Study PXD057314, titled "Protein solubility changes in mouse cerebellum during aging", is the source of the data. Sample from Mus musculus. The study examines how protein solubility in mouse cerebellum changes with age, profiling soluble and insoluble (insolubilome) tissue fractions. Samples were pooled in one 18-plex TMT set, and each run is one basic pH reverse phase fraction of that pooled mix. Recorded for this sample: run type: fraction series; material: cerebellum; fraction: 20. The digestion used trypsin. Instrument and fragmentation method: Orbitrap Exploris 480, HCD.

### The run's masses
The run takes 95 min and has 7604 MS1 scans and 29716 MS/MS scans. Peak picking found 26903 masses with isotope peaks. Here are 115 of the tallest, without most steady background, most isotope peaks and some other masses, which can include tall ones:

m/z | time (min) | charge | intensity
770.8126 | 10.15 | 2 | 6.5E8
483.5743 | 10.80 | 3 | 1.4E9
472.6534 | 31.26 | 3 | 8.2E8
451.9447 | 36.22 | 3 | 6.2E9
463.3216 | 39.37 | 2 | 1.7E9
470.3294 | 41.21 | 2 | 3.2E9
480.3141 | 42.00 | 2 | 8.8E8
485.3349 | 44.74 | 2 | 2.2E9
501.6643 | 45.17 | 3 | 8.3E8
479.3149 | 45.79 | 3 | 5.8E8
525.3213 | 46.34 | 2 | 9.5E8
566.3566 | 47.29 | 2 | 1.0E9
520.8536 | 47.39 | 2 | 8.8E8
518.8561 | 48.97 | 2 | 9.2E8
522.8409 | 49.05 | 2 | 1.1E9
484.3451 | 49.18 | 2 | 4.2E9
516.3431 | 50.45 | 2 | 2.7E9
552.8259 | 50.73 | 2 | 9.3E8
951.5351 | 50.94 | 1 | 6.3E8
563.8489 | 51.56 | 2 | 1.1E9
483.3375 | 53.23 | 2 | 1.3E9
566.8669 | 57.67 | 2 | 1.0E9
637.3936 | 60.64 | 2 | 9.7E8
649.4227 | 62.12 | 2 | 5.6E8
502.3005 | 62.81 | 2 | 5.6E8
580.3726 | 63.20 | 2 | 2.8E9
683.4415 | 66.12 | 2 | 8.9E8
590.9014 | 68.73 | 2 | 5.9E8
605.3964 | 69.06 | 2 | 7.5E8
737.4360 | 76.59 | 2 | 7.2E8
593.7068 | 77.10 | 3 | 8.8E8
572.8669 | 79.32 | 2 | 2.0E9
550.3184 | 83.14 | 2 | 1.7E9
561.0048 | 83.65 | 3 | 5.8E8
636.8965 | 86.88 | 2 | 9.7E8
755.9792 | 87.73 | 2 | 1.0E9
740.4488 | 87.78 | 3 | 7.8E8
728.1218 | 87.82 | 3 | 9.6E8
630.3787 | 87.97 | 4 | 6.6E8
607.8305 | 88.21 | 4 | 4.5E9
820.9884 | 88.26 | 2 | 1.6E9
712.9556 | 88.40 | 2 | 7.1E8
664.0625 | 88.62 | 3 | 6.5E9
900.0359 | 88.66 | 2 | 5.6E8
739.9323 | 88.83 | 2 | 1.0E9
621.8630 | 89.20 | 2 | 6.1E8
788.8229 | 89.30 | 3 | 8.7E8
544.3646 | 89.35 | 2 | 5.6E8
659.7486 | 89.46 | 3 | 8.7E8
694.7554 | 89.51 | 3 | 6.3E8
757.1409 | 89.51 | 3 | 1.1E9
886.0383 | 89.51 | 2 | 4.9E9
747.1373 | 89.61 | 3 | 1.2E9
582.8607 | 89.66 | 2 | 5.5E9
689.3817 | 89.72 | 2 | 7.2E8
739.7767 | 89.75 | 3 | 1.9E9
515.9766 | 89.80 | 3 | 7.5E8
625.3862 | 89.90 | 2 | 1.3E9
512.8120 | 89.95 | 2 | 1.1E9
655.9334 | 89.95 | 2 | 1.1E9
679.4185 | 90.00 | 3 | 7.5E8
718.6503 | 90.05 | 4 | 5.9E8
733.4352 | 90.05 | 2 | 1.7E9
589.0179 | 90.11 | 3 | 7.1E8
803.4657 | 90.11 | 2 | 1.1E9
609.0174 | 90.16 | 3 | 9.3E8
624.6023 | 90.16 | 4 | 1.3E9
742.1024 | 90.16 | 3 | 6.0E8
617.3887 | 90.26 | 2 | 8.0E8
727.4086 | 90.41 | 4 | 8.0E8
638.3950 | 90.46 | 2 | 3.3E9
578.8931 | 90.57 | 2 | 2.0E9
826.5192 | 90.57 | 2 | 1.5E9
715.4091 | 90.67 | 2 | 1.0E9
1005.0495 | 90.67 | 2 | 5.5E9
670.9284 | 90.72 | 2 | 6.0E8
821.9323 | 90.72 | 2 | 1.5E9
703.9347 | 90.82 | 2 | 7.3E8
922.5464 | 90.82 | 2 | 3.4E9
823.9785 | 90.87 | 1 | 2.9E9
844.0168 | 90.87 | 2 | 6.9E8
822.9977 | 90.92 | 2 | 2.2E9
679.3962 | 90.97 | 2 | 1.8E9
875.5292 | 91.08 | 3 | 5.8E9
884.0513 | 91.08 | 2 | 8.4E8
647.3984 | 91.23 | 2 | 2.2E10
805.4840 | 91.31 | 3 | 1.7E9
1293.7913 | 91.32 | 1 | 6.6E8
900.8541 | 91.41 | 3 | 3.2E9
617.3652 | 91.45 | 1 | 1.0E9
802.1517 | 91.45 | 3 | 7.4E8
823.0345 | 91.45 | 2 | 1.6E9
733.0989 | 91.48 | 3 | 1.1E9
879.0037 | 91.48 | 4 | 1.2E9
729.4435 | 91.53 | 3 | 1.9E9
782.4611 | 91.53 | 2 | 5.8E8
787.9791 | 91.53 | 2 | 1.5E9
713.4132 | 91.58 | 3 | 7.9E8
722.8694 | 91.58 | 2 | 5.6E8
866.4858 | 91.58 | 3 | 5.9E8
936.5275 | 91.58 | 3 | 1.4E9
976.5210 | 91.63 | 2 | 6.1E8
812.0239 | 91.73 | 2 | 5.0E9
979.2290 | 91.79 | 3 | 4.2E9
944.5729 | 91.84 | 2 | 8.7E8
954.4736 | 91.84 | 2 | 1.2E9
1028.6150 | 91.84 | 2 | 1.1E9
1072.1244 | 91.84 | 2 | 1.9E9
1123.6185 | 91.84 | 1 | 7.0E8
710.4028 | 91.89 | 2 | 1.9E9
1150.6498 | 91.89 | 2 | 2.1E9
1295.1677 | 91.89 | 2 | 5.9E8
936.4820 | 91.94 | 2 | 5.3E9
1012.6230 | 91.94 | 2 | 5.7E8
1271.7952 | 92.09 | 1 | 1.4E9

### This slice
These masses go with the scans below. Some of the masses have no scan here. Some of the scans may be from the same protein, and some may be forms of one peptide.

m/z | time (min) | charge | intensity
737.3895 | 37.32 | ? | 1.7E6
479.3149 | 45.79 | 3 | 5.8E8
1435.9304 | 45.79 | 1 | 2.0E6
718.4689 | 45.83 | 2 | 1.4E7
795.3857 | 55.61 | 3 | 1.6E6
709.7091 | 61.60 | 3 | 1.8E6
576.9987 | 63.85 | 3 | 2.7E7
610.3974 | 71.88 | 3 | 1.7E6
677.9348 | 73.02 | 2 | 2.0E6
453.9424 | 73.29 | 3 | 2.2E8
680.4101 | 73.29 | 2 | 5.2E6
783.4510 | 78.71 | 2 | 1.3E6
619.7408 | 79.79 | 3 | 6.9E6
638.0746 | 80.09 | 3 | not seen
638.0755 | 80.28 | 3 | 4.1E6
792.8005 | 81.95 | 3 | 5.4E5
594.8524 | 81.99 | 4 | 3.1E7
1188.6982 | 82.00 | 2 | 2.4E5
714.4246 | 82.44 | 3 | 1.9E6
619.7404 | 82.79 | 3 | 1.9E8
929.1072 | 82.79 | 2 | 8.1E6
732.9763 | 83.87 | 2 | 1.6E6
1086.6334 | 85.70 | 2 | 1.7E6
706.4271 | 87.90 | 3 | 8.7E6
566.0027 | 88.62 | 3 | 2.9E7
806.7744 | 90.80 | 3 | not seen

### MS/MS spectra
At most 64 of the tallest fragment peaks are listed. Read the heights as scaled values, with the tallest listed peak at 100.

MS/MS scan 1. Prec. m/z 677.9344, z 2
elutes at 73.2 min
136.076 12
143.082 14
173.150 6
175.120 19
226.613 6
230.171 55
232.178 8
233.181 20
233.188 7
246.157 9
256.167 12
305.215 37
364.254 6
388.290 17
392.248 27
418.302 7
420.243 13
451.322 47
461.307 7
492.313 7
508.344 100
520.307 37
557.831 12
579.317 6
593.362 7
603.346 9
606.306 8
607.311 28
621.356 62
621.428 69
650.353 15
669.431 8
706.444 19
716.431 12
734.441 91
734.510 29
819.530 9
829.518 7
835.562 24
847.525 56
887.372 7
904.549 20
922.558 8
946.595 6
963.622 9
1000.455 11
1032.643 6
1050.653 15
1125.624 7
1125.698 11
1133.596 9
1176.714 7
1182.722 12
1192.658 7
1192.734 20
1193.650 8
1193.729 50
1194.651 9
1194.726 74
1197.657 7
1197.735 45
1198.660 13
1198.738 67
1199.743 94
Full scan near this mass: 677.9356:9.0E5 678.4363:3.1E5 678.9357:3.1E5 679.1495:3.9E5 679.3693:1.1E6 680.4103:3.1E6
Ranked matches:
1) [+304.2071]-SQTLLGK[+304.2071] | very strong
Fragment ions:
305.215 → tag ion
364.254 → a1
392.248 → b1
451.322 → y1
492.313 → a2
508.344 → y2
520.307 → b2
593.362 → a3
603.346 → b3-H2O
621.356 → b3
621.428 → y3
706.444 → a4
716.431 → b4-H2O
734.441 → b4
734.510 → y4
819.530 → a5
829.518 → b5-H2O
835.562 → y5
847.525 → b5
904.549 → b6
946.595 → y6-NH3
963.622 → y6

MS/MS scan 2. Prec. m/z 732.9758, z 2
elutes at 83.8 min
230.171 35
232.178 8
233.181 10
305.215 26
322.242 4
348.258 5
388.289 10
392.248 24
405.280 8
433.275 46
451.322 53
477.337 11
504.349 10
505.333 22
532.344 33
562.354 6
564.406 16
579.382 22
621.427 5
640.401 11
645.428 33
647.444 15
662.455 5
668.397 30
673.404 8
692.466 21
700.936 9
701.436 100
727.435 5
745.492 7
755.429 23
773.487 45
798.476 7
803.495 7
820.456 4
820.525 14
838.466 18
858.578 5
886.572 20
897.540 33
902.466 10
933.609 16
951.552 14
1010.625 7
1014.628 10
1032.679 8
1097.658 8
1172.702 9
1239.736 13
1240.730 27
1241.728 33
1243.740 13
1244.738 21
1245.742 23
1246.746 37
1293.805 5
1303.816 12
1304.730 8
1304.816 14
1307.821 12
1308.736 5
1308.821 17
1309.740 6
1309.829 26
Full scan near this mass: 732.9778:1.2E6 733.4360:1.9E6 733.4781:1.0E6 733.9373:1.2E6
Ranked matches:
1) [+304.2071]-QVLQIQK[+304.2071] | very strong
Fragment ions:
305.215 → tag ion
405.280 → a1
433.275 → b1
451.322 → y1
504.349 → a2
532.344 → b2
562.354 → y2-NH3
579.382 → y2
645.428 → b3
692.466 → y3
745.492 → a4
773.487 → b4
803.495 → y4-NH3
820.525 → y4
858.578 → a5
886.572 → b5
933.609 → y5
1014.628 → b6
1032.679 → y6
Apparently also in the isolation window: [+304.2071]-SLYSM[+15.9949]IK[+304.2071], charge 2, m/z 733.44; its peaks: b2 505.333, y2 564.406, b3 668.397, b4 755.429, y4 798.476, b5 902.466

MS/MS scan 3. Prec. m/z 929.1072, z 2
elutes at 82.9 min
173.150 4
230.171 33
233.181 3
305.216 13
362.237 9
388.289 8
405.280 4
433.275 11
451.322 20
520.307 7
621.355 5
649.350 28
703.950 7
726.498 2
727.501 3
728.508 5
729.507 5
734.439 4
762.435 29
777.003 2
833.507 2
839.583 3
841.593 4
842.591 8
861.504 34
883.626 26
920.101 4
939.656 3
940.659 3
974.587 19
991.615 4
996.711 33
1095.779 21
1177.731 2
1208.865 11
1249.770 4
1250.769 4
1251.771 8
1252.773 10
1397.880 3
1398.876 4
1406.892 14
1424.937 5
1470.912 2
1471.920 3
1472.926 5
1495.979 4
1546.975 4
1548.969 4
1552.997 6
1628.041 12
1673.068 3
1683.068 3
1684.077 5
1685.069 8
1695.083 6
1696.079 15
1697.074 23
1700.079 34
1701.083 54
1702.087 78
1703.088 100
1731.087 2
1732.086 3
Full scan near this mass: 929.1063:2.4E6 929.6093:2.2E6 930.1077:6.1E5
Ranked matches:
1) [+304.2071]-GASEIVLK[+304.2071]K[+304.2071] | very strong
Fragment ions:
305.216 → tag ion
362.237 → b1
405.280 → a2
433.275 → b2
451.322 → y1
520.307 → b3
621.355 → a4
649.350 → b4
703.950 → b8++
734.439 → a5
762.435 → b5
833.507 → a6
861.504 → b6
883.626 → y2
920.101 → p-H2O++
974.587 → b7
996.711 → y3
1095.779 → y4
1208.865 → y5
1406.892 → b8
1424.937 → y7
1495.979 → y8

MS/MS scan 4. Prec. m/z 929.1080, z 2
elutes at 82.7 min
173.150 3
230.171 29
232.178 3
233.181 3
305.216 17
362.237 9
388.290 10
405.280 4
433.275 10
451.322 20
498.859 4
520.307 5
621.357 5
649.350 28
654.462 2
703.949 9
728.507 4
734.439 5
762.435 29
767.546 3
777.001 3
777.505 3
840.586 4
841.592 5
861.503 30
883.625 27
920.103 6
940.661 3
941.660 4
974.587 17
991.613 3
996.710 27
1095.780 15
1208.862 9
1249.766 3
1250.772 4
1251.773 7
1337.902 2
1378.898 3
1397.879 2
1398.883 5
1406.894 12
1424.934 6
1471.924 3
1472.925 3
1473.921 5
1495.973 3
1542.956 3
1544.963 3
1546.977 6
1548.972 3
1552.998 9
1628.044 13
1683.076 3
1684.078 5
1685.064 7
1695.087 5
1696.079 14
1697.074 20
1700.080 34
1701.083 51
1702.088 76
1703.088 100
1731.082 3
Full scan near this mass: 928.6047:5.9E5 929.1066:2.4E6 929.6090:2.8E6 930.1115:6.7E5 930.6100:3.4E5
Same precursor as scan 3 and at about the same time. The peaks in common include that scan's b8++, y1, y2, y3, y4, y5, y7 and y8.
Ranked matches:
1) [+304.2071]-GASEIVLK[+304.2071]K[+304.2071] | very strong
Fragment ions:
305.216 → tag ion
362.237 → b1
405.280 → a2
433.275 → b2
451.322 → y1
520.307 → b3
621.357 → a4
649.350 → b4
703.949 → b8++
734.439 → a5
762.435 → b5
861.503 → b6
883.625 → y2
920.103 → p-H2O++
974.587 → b7
996.710 → y3
1095.780 → y4
1208.862 → y5
1337.902 → y6
1378.898 → a8
1406.894 → b8
1424.934 → y7
1495.973 → y8

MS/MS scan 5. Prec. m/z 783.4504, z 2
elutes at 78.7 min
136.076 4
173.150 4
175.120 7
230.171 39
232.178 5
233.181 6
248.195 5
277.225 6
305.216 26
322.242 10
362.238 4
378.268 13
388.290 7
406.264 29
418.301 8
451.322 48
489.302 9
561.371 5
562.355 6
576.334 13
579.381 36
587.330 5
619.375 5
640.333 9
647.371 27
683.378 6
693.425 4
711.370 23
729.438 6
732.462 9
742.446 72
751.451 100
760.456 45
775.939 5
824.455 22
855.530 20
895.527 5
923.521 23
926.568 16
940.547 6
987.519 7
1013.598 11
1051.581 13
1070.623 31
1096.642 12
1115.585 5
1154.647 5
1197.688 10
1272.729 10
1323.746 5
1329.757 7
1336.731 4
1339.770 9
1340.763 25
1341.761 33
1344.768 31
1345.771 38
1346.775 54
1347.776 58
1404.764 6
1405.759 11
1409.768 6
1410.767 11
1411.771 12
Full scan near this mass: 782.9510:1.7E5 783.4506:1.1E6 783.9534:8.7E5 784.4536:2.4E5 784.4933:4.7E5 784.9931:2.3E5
Ranked matches:
1) [+304.2071]-TM[+15.9949]SAIYQK[+304.2071] | very strong
Fragment ions:
136.076 → immonium Y
305.216 → tag ion
378.268 → a1
406.264 → b1
451.322 → y1
489.302 → b2-CH4SO
561.371 → y2-H2O
562.355 → y2-NH3
576.334 → b3-CH4SO
579.381 → y2
640.333 → b3
647.371 → b4-CH4SO
683.378 → a4
711.370 → b4
742.446 → y3
751.451 → p-CH4SO++
760.456 → b5-CH4SO
824.455 → b5
855.530 → y4
923.521 → b6-CH4SO
926.568 → y5
987.519 → b6
1013.598 → y6
1051.581 → b7-CH4SO
1096.642 → y7-CH4SO
1115.585 → b7

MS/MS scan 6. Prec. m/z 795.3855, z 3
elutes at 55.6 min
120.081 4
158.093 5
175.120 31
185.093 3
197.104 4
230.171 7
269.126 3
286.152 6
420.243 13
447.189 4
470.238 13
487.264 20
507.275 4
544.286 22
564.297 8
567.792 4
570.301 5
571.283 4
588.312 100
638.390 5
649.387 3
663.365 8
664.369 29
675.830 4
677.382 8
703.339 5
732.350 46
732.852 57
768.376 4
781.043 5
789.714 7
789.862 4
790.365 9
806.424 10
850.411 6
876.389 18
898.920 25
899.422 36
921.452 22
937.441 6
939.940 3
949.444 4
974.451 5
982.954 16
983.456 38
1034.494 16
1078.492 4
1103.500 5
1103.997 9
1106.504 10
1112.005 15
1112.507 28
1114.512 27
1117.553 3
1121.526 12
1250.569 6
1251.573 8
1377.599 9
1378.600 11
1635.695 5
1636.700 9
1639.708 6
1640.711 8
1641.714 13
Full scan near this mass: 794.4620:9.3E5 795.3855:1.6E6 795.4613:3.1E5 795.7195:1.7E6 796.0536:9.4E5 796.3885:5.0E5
Ranked matches:
1) [+304.2071]-DSGLEDGRESPSFDTPSQR | very strong
Fragment ions:
120.081 → immonium F
158.093 → y1-NH3
175.120 → y1
185.093 → int. SP
286.152 → y2-NH3
420.243 → b1
447.189 → int. PSFD
470.238 → y4-NH3
487.264 → y4
507.275 → b2
564.297 → b3
567.792 → b8++
570.301 → y5-H2O
571.283 → y5-NH3
588.312 → y5
649.387 → a4
675.830 → b10++
677.382 → b4
703.339 → y6
732.350 → y13++
732.852 → y13++ isotope
789.714 → p-NH3+++
789.862 → y14++
806.424 → b5
850.411 → y7
898.920 → b14++
899.422 → b14++ isotope
921.452 → b6
937.441 → y8
949.444 → b15++
982.954 → y18++
1034.494 → y9
1117.553 → b8-NH3
1121.526 → y10
1250.569 → y11
1251.573 → y11 isotope

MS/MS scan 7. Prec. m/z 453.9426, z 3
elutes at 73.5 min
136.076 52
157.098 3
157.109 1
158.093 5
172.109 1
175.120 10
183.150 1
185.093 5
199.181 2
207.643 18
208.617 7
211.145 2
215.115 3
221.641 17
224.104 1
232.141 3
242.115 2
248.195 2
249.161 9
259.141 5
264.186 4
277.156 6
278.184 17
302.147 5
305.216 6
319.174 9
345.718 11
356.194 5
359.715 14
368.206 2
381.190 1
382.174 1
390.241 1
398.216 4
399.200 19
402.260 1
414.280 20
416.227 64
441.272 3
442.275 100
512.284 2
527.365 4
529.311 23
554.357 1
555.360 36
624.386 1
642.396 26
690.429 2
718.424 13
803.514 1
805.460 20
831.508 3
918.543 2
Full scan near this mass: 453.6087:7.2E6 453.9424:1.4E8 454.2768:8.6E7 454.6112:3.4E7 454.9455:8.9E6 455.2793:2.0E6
Ranked matches:
1) [+304.2071]-HIYLLPSGR | very strong
Fragment ions:
136.076 → immonium Y
157.098 → int. PS-CO
157.109 → y1-H2O
158.093 → y1-NH3
175.120 → y1
183.150 → int. LP-CO
185.093 → int. PS
208.617 → y4++
211.145 → int. LP
215.115 → y2-NH3
221.641 → b1++
224.104 → int. PSG-H2O
232.141 → y2
242.115 → int. PSG
249.161 → int. IY-CO
277.156 → int. IY
278.184 → b2++
302.147 → y3-NH3
305.216 → tag ion
319.174 → y3
359.715 → b3++
390.241 → int. IYL
398.216 → y4-H2O
399.200 → y4-NH3
414.280 → a1
416.227 → y4
442.275 → b1
512.284 → y5-NH3
527.365 → a2
529.311 → y5
555.360 → b2
624.386 → y6-H2O
642.396 → y6
690.429 → a3
718.424 → b3
803.514 → a4
805.460 → y7
831.508 → b4
918.543 → y8

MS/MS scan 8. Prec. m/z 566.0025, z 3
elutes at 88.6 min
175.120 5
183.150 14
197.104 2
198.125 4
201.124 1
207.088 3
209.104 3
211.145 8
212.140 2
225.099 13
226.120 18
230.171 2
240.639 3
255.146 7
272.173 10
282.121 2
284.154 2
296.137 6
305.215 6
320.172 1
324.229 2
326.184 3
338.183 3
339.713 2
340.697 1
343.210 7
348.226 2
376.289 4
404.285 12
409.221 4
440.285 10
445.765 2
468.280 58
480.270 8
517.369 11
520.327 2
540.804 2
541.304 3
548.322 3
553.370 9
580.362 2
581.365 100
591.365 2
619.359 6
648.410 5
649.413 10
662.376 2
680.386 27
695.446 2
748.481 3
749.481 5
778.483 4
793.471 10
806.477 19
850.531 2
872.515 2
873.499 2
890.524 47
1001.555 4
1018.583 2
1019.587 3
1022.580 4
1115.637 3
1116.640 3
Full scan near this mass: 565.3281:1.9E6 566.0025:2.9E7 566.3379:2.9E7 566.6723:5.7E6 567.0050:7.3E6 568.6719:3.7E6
Ranked matches:
1) [+304.2071]-YLPQPLLSHAPR | very strong
Fragment ions:
175.120 → y1
183.150 → int. LP-CO
197.104 → int. SH-CO
198.125 → int. PQ-CO
201.124 → int. LS
207.088 → int. SH-H2O
209.104 → int. HA
211.145 → int. LP
225.099 → int. SH
226.120 → int. PQ
240.639 → y4++
255.146 → y2-NH3
272.173 → y2
284.154 → y5++
296.137 → int. SHA
305.215 → tag ion
320.172 → int. LSH-H2O
324.229 → int. PLL
326.184 → y3-NH3
338.183 → int. LSH
340.697 → y6++
343.210 → y3
409.221 → int. LSHA
440.285 → a1
445.765 → y8++
468.280 → b1
480.270 → y4
548.322 → int. PLLSH
553.370 → a2
581.365 → b2
619.359 → int. PLLSHA
662.376 → y6-H2O
680.386 → y6
778.483 → a4
793.471 → y7
806.477 → b4
872.515 → y8-H2O
873.499 → y8-NH3
890.524 → y8
1001.555 → y9-NH3
1018.583 → y9
1019.587 → y9 isotope
1115.637 → y10
1116.640 → y10 isotope

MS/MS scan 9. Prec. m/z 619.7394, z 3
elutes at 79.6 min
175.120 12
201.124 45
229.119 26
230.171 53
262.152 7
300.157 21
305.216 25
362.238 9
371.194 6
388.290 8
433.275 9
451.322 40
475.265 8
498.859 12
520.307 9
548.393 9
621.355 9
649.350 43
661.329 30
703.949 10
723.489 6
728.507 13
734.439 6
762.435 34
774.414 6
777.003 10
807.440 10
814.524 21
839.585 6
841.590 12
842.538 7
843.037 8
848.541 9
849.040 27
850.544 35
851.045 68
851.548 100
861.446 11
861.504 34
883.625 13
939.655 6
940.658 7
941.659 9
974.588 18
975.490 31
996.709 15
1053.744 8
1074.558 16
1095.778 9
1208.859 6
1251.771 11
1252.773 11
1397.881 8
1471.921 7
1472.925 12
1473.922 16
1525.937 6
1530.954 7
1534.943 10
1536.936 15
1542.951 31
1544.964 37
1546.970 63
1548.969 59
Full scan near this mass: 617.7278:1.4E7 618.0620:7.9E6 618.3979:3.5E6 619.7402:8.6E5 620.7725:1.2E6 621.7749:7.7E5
The same neutral mass as scan 3, at another charge, but 3 min earlier. Shared peaks include that scan's b6, b7, b8++, y1, y2, y3, y4 and y5.
Ranked matches:
1) [+304.2071]-GASEIVLK[+304.2071]K[+304.2071] | very strong
Fragment ions:
305.216 → tag ion
362.238 → b1
433.275 → b2
451.322 → y1
498.859 → y3++
520.307 → b3
548.393 → y4++
621.355 → a4
649.350 → b4
703.949 → b8++
734.439 → a5
762.435 → b5
861.504 → b6
883.625 → y2
974.588 → b7
996.709 → y3
1095.778 → y4
1208.859 → y5

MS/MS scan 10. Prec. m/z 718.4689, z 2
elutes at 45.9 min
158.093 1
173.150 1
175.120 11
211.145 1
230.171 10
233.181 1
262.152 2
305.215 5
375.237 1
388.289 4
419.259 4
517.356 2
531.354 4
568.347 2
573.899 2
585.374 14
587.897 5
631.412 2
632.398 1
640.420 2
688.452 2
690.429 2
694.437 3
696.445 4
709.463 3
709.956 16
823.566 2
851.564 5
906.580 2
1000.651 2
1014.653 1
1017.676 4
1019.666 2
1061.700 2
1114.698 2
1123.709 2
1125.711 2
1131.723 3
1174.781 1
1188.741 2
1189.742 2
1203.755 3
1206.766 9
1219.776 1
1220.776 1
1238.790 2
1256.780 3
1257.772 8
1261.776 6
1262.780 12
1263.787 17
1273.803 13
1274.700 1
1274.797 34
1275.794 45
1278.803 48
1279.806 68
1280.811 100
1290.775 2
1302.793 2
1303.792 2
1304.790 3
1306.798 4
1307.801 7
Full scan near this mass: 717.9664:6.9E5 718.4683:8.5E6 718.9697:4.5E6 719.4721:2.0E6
Ranked matches:
1) [+304.2071]-NK[+304.2071]PLISR | strong
Fragment ions:
158.093 → y1-NH3
175.120 → y1
262.152 → y2
305.215 → tag ion
375.237 → y3
419.259 → b1
531.354 → b4++
568.347 → y5-NH3
585.374 → y5
587.897 → b5++
631.412 → b6++
709.463 → p-H2O++
709.956 → p-NH3++
823.566 → a2
851.564 → b2
1000.651 → y6-NH3
1017.676 → y6
1061.700 → b4
1174.781 → b5

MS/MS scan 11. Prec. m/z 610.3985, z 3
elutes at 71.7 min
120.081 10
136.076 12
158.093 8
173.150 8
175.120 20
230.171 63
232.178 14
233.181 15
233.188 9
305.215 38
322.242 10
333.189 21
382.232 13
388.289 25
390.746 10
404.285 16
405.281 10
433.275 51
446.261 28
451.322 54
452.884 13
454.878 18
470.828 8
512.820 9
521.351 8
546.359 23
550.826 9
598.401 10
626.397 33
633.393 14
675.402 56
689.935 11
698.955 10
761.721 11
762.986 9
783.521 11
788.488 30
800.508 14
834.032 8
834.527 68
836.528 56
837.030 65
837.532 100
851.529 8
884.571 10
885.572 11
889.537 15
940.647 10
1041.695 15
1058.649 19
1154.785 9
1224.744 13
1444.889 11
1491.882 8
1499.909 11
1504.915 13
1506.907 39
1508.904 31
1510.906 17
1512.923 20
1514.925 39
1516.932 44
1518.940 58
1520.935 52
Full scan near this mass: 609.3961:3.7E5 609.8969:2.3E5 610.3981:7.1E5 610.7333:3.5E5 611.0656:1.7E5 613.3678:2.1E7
Ranked matches:
1) [+304.2071]-QLEITGK[+304.2071]K[+304.2071] | very strong
Fragment ions:
305.215 → tag ion
405.281 → a1
433.275 → b1
451.322 → y1
470.828 → y3++
521.351 → y4++
546.359 → b2
675.402 → b3
689.935 → b7++
698.955 → y7++
788.488 → b4
889.537 → b5
940.647 → y3
1041.695 → y4
1154.785 → y5

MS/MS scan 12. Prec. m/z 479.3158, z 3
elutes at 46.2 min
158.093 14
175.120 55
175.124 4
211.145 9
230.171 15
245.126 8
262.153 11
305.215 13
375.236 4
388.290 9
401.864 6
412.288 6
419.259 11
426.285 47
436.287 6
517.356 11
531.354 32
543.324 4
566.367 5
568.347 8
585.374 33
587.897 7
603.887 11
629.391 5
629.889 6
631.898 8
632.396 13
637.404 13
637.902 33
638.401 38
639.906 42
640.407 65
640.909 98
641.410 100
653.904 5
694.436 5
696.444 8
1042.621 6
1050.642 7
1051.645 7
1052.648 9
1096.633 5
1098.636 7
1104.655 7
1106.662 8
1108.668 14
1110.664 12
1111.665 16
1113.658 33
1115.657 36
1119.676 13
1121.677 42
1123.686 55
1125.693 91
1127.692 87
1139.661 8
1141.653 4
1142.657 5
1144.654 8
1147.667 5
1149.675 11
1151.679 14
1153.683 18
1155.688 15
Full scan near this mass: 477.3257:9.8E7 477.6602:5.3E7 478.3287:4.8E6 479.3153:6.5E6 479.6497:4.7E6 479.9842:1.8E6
Same neutral mass as scan 10, in a different charge state and at about the same time. Recurring here: that scan's b1, b4++, b5++, y1, y2, y3 and y5.
Ranked matches:
1) [+304.2071]-NK[+304.2071]PLISR | very strong
Fragment ions:
158.093 → y1-NH3
175.120 → y1
245.126 → y2-NH3
262.153 → y2
305.215 → tag ion
375.236 → y3
419.259 → b1
426.285 → b2++
531.354 → b4++
568.347 → y5-NH3
585.374 → y5
587.897 → b5++

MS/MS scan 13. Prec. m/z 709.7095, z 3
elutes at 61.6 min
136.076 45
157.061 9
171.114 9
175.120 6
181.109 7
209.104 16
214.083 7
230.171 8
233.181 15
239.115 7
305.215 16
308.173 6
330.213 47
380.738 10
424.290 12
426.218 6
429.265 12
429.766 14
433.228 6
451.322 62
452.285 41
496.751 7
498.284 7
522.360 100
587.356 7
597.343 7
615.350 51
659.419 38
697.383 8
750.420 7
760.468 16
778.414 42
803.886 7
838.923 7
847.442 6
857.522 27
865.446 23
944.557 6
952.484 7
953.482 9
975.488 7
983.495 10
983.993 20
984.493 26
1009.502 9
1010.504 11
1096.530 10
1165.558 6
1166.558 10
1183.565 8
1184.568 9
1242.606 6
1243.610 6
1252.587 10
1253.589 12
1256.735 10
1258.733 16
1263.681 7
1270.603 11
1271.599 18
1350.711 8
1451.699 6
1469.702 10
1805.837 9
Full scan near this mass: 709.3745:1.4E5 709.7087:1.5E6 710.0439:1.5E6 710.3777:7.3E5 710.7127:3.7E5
Ranked matches:
1) [+304.2071]-FYYSSGSSSPTHAK[+304.2071] | very strong
Fragment ions:
136.076 → immonium Y
181.109 → int. HA-CO
209.104 → int. HA
239.115 → int. TH
305.215 → tag ion
330.213 → y3++
380.738 → y4++
424.290 → a1
429.265 → y5++
451.322 → y1
452.285 → b1
522.360 → y2
587.356 → a2
597.343 → b2-H2O
615.350 → b2
659.419 → y3
750.420 → a3
760.468 → y4
778.414 → b3
847.442 → b4-H2O
857.522 → y5
865.446 → b4
944.557 → y6
952.484 → b5
1009.502 → b6
1010.504 → b6 isotope
1096.530 → b7
1165.558 → b8-H2O
1183.565 → b8
1184.568 → b8 isotope
1242.606 → a9
1243.610 → a9 isotope
1252.587 → b9-H2O
1253.589 → b9-H2O isotope
1270.603 → b9

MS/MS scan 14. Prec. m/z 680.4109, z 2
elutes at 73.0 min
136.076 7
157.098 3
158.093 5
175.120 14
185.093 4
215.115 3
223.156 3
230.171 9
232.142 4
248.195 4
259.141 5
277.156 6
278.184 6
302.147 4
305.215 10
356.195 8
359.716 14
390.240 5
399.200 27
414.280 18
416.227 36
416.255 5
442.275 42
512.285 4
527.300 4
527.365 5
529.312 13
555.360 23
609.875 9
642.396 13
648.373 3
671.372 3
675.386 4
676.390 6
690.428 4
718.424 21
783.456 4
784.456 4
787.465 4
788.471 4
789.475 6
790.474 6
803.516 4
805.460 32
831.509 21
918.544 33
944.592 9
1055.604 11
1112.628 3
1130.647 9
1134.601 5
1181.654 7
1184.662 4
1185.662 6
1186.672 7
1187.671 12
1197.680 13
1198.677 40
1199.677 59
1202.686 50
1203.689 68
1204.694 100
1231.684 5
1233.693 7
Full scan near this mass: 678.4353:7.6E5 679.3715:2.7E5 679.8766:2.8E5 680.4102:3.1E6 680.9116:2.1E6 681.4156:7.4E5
The same neutral mass as scan 7, in a different charge state and at about the same time. Recurring here: that scan's b4, y1, y2, y4, y5, y6, y7 and y8.
Ranked matches:
1) [+304.2071]-HIYLLPSGR | very strong
Fragment ions:
136.076 → immonium Y
158.093 → y1-NH3
175.120 → y1
215.115 → y2-NH3
232.142 → y2
302.147 → y3-NH3
305.215 → tag ion
390.240 → int. IYL
399.200 → y4-NH3
414.280 → a1
416.227 → y4
416.255 → b4++
442.275 → b1
512.285 → y5-NH3
527.365 → a2
529.312 → y5
555.360 → b2
642.396 → y6
690.428 → a3
718.424 → b3
803.516 → a4
805.460 → y7
831.509 → b4
918.544 → y8
944.592 → b5

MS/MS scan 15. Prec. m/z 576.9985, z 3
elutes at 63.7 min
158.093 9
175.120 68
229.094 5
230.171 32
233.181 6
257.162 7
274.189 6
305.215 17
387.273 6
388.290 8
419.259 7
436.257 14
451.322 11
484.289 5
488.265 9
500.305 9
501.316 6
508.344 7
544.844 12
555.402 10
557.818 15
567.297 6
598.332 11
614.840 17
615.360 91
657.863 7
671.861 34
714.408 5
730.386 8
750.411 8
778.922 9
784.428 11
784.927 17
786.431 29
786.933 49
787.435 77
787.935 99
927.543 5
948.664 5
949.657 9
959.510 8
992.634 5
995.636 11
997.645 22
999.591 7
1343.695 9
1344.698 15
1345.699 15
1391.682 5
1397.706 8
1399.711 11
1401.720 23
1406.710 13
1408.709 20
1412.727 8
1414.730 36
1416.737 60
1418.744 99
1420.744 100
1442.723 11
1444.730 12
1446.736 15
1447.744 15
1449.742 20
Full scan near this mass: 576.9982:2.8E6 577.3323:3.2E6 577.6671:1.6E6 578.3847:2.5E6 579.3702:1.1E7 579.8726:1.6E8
Ranked matches:
1) [+304.2071]-MMK[+304.2071]DNNLVR | very strong
Fragment ions:
158.093 → y1-NH3
175.120 → y1
257.162 → y2-NH3
274.189 → y2
305.215 → tag ion
387.273 → y3
436.257 → b1
484.289 → y4-NH3
500.305 → b3++
501.316 → y4
557.818 → b4++
567.297 → b2
598.332 → y5-NH3
614.840 → b5++
615.360 → y5
671.861 → b6++
730.386 → y6

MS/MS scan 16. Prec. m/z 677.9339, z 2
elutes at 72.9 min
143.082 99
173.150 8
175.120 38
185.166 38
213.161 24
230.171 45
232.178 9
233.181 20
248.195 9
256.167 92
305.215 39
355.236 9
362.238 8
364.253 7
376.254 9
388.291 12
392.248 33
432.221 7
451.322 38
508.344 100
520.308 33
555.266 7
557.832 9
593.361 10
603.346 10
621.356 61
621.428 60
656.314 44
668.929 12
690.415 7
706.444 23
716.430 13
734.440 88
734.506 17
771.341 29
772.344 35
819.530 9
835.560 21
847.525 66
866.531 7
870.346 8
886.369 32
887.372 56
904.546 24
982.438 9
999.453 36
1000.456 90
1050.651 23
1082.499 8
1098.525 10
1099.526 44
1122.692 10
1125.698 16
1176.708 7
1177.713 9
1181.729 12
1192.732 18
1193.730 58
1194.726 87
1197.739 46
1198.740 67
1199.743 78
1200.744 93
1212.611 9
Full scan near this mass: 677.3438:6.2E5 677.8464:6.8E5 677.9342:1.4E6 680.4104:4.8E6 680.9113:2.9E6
Same precursor as scan 1 and at about the same time. Recurring here: that scan's b4, b5, b6, y1, y2, y3, y4 and y5.
Ranked matches:
1) [+304.2071]-SQTLLGK[+304.2071] | very strong
Fragment ions:
305.215 → tag ion
364.253 → a1
392.248 → b1
451.322 → y1
508.344 → y2
520.308 → b2
593.361 → a3
603.346 → b3-H2O
621.356 → b3
621.428 → y3
668.929 → p-H2O++
706.444 → a4
716.430 → b4-H2O
734.440 → b4
734.506 → y4
819.530 → a5
835.560 → y5
847.525 → b5
904.546 → b6

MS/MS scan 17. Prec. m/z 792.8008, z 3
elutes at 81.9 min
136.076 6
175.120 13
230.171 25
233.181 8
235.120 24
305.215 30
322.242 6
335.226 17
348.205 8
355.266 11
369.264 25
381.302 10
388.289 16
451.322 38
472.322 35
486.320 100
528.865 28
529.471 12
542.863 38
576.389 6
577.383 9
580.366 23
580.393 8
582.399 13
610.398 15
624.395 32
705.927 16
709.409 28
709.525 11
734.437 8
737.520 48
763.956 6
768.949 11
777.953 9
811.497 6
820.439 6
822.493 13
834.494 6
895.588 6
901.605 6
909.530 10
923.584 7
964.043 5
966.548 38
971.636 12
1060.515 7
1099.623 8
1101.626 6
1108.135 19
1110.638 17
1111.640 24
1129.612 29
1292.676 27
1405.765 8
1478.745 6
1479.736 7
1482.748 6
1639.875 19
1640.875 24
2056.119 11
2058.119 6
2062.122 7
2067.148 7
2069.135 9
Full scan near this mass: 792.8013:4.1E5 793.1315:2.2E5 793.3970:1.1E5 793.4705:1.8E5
Ranked matches:
1) [+304.2071]-K[+304.2071]PHIYYGSLEEK[+304.2071] | very strong
Fragment ions:
136.076 → immonium Y
235.120 → int. PH
305.215 → tag ion
348.205 → int. PHI
369.264 → b1++
451.322 → y1
486.320 → b3++
542.863 → b4++
580.366 → y2
624.395 → b5++
705.927 → b6++
709.409 → y3
709.525 → a1
734.437 → b7++
737.520 → b1
768.949 → b8-H2O++
777.953 → b8++
820.439 → y11++
822.493 → y4
834.494 → b9++
909.530 → y5
966.548 → y6
971.636 → b3
1129.612 → y7
1292.676 → y8
1405.765 → y9
1639.875 → y11
1640.875 → y11 isotope

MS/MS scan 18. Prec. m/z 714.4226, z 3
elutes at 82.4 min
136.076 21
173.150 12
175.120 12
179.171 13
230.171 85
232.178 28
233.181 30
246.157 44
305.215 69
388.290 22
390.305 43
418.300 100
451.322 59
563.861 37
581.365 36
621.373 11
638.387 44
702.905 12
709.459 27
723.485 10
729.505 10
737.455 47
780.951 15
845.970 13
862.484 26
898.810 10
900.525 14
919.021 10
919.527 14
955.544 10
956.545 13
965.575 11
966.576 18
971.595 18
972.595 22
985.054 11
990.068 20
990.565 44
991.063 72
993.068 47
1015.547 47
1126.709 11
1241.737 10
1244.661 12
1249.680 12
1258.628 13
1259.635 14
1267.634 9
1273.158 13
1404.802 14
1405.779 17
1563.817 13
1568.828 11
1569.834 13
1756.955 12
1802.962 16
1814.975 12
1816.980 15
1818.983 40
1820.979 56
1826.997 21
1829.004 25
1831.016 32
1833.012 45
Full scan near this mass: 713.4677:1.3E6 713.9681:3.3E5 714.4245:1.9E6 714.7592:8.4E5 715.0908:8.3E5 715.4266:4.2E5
Ranked matches:
1) [+304.2071]-LYGVYDNEK[+304.2071]K[+304.2071] | very strong
Fragment ions:
136.076 → immonium Y
305.215 → tag ion
390.305 → a1
418.300 → b1
451.322 → y1
563.861 → y4++
581.365 → b2
621.373 → y5++
638.387 → b3
702.905 → y6++
709.459 → a4
737.455 → b4
780.951 → y8++
845.970 → b9++
862.484 → y9++
900.525 → b5
1015.547 → b6
1126.709 → y4
1241.737 → y5
1258.628 → b8
1259.635 → b8 isotope
1404.802 → y6

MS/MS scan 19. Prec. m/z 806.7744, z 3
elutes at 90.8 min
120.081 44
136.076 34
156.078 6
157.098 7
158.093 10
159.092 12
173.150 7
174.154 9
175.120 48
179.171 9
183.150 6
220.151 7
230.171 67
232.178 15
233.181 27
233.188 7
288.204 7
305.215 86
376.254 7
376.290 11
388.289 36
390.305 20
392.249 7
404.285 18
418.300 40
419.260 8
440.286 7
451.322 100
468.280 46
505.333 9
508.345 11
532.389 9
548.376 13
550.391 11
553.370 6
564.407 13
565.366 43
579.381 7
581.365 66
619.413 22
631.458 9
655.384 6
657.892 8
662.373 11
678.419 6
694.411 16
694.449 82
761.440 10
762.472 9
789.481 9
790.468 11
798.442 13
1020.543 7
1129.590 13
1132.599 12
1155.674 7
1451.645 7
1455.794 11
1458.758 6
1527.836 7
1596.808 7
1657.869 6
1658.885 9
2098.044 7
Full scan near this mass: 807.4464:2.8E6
Ranked matches:
1) [+304.2071]-IEDVMAGLSANK[+304.2071]ENYR | weak
Fragment ions:
136.076 → immonium Y
158.093 → y1-NH3
175.120 → y1
305.215 → tag ion
390.305 → a1
418.300 → b1
662.373 → b3
761.440 → b4
1020.543 → b7
1455.794 → y10
1657.869 → y12
1658.885 → y12 isotope

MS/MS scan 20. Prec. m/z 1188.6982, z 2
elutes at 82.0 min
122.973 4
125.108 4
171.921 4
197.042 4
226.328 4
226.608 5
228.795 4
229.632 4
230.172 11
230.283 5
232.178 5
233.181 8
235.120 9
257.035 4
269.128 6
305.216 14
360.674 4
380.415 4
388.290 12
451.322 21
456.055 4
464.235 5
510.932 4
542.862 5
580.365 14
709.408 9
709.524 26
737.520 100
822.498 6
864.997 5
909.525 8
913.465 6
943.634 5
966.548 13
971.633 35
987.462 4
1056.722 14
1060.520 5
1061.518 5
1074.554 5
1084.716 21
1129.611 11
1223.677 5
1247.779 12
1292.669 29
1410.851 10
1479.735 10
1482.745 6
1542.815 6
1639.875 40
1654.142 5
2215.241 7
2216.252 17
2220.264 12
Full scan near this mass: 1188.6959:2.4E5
Same neutral mass as scan 17, in a different charge state and at about the same time. Shared peaks include scan 17's y2, y3, y4, y5, y6, y7, y8 and y11.
Ranked matches:
1) [+304.2071]-K[+304.2071]PHIYYGSLEEK[+304.2071] | very strong
Fragment ions:
235.120 → int. PH
305.216 → tag ion
451.322 → y1
580.365 → y2
709.408 → y3
709.524 → a1
737.520 → b1
822.498 → y4
909.525 → y5
943.634 → a3
966.548 → y6
971.633 → b3
1056.722 → a4
1084.716 → b4
1129.611 → y7
1247.779 → b5
1292.669 → y8
1410.851 → b6
1542.815 → y10
1639.875 → y11

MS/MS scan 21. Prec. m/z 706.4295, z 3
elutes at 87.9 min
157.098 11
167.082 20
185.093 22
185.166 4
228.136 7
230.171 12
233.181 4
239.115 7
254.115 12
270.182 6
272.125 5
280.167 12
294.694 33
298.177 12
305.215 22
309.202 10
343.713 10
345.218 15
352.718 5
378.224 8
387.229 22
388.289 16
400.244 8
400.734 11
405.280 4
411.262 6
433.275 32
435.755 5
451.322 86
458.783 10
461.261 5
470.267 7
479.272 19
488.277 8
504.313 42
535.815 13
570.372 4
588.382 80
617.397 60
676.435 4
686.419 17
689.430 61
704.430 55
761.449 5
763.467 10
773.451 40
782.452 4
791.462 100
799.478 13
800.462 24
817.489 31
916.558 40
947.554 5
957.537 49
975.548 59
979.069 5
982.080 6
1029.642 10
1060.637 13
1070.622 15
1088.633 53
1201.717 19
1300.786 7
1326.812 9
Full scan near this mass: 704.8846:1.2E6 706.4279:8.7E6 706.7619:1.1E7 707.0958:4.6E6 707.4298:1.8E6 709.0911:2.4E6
Ranked matches:
1) [+304.2071]-QALSSPSLIVQTHK[+304.2071] | very strong
Fragment ions:
157.098 → int. SP-CO
167.082 → int. SP-H2O
185.093 → int. SP
228.136 → int. VQ
239.115 → int. TH
254.115 → int. SSP-H2O
272.125 → int. SSP
280.167 → int. PSL-H2O
294.694 → y2++
298.177 → int. PSL
305.215 → tag ion
345.218 → y3++
400.244 → y4-H2O++
400.734 → y4-NH3++
405.280 → a1
411.262 → int. PSLI
433.275 → b1
451.322 → y1
458.783 → y5++
504.313 → b2
570.372 → y2-H2O
588.382 → y2
617.397 → b3
676.435 → a4
686.419 → b4-H2O
689.430 → y3
704.430 → b4
763.467 → a5
773.451 → b5-H2O
791.462 → b5
799.478 → y4-H2O
800.462 → y4-NH3
817.489 → y4
916.558 → y5
947.554 → a7
957.537 → b7-H2O
975.548 → b7
1029.642 → y6
1060.637 → a8
1070.622 → b8-H2O
1088.633 → b8
1201.717 → b9
1300.786 → b10
1326.812 → y9

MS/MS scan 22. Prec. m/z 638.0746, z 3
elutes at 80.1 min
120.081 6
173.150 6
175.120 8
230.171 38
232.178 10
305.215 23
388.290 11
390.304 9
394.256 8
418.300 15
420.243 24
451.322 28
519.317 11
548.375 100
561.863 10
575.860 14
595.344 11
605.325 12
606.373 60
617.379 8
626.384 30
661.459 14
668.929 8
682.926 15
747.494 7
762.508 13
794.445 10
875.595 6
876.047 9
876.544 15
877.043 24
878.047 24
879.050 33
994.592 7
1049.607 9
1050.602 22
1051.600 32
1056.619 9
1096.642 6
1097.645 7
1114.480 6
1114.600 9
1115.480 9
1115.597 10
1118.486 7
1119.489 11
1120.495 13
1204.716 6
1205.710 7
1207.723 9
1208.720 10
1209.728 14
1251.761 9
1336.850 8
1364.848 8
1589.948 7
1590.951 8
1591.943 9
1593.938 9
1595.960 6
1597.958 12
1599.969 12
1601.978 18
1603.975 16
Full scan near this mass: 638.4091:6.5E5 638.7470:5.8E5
Ranked matches:
1) [+304.2071]-DGQK[+304.2071]LTLPK[+304.2071] | very strong
Fragment ions:
305.215 → tag ion
420.243 → b1
451.322 → y1
519.317 → b4++
548.375 → y2
575.860 → b5++
605.325 → b3
617.379 → b6-H2O++
626.384 → b6++
661.459 → y3
682.926 → b7++
762.508 → y4
875.595 → y5
1251.761 → b6
1336.850 → a7
1364.848 → b7

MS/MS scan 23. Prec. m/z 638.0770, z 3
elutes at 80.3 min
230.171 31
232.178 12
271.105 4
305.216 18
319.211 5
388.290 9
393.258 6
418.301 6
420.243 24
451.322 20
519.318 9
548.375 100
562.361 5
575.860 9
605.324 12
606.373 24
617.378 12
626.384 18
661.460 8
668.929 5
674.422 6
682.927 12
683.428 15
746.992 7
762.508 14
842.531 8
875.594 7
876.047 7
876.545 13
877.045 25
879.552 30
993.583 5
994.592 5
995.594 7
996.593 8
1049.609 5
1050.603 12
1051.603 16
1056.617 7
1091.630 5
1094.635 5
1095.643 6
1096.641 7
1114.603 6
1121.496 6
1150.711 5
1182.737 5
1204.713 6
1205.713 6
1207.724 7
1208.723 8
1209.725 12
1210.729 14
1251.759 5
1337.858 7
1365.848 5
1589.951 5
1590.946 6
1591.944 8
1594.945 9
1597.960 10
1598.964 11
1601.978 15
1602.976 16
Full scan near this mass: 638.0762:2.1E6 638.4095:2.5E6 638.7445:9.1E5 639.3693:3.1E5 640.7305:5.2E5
The same precursor as scan 22 and at about the same time. Recurring here: scan 22's b6, b6++, b7++, y1, y2, y3, y4 and y5.
Ranked matches:
1) [+304.2071]-DGQK[+304.2071]LTLPK[+304.2071] | very strong
Fragment ions:
305.216 → tag ion
420.243 → b1
451.322 → y1
519.318 → b4++
548.375 → y2
575.860 → b5++
605.324 → b3
617.378 → b6-H2O++
626.384 → b6++
661.460 → y3
682.927 → b7++
683.428 → b7++ isotope
746.992 → y8++
762.508 → y4
875.594 → y5
1150.711 → b5
1251.759 → b6

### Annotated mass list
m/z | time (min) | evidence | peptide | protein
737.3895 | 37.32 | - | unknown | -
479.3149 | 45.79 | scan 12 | [+304.2071]-NK[+304.2071]PLISR | Atp2b2 (or a close relative)
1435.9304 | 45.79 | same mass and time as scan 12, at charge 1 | [+304.2071]-NK[+304.2071]PLISR | Atp2b2 (or a close relative)
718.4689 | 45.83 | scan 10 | [+304.2071]-NK[+304.2071]PLISR | Atp2b2 (or a close relative)
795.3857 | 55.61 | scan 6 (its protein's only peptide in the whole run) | [+304.2071]-DSGLEDGRESPSFDTPSQR | Slc4a10 (rests on one peptide)
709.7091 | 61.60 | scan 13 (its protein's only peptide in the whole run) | [+304.2071]-FYYSSGSSSPTHAK[+304.2071] | Cldn11 (rests on one peptide)
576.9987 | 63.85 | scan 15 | [+304.2071]-MMK[+304.2071]DNNLVR | Atp2b2 (or a close relative)
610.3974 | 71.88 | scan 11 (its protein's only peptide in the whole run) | [+304.2071]-QLEITGK[+304.2071]K[+304.2071] | Stx3 (rests on one peptide)
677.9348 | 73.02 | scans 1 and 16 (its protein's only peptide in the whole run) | [+304.2071]-SQTLLGK[+304.2071] | Ulk1 (rests on one peptide)
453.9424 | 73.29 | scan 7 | [+304.2071]-HIYLLPSGR | Got1
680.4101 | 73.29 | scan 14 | [+304.2071]-HIYLLPSGR | Got1
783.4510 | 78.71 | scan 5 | [+304.2071]-TM[+15.9949]SAIYQK[+304.2071] | Strip1 (or a close relative)
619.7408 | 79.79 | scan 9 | [+304.2071]-GASEIVLK[+304.2071]K[+304.2071] | Atp2b2
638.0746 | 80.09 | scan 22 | [+304.2071]-DGQK[+304.2071]LTLPK[+304.2071] | Slc25a22
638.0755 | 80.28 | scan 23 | [+304.2071]-DGQK[+304.2071]LTLPK[+304.2071] | Slc25a22
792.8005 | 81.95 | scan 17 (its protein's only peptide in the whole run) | [+304.2071]-K[+304.2071]PHIYYGSLEEK[+304.2071] | Prpf4 (rests on one peptide)
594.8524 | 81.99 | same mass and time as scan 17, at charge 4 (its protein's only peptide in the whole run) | [+304.2071]-K[+304.2071]PHIYYGSLEEK[+304.2071] | Prpf4 (rests on one peptide)
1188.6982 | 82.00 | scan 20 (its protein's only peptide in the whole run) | [+304.2071]-K[+304.2071]PHIYYGSLEEK[+304.2071] | Prpf4 (rests on one peptide)
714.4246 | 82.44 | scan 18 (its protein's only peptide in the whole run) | [+304.2071]-LYGVYDNEK[+304.2071]K[+304.2071] | Pld5 (rests on one peptide)
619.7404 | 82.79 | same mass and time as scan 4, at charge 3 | [+304.2071]-GASEIVLK[+304.2071]K[+304.2071] | Atp2b2
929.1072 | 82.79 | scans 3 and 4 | [+304.2071]-GASEIVLK[+304.2071]K[+304.2071] | Atp2b2
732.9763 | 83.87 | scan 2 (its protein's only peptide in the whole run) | [+304.2071]-QVLQIQK[+304.2071] | Gtpbp8 (rests on one peptide)
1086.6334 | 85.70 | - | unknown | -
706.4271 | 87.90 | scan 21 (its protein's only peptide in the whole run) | [+304.2071]-QALSSPSLIVQTHK[+304.2071] | Spry3 (rests on one peptide)
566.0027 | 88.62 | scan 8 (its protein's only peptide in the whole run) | [+304.2071]-YLPQPLLSHAPR | Cdk18 (rests on one peptide)
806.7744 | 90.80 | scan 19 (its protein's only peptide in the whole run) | [+304.2071]-IEDVMAGLSANK[+304.2071]ENYR (uncertain) | Plekha7, if the peptide is right (rests on one peptide)

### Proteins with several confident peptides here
- Scans 3, 4, 9, 10, 12 and 15: 3 peptides of Plasma membrane calcium-transporting ATPase 2 (Atp2b2, Q9R0K7). These scans cover residues 429-437, 581-589 and 898-904 of its 1198 residues. 2 of the peptides could also come from a close relative.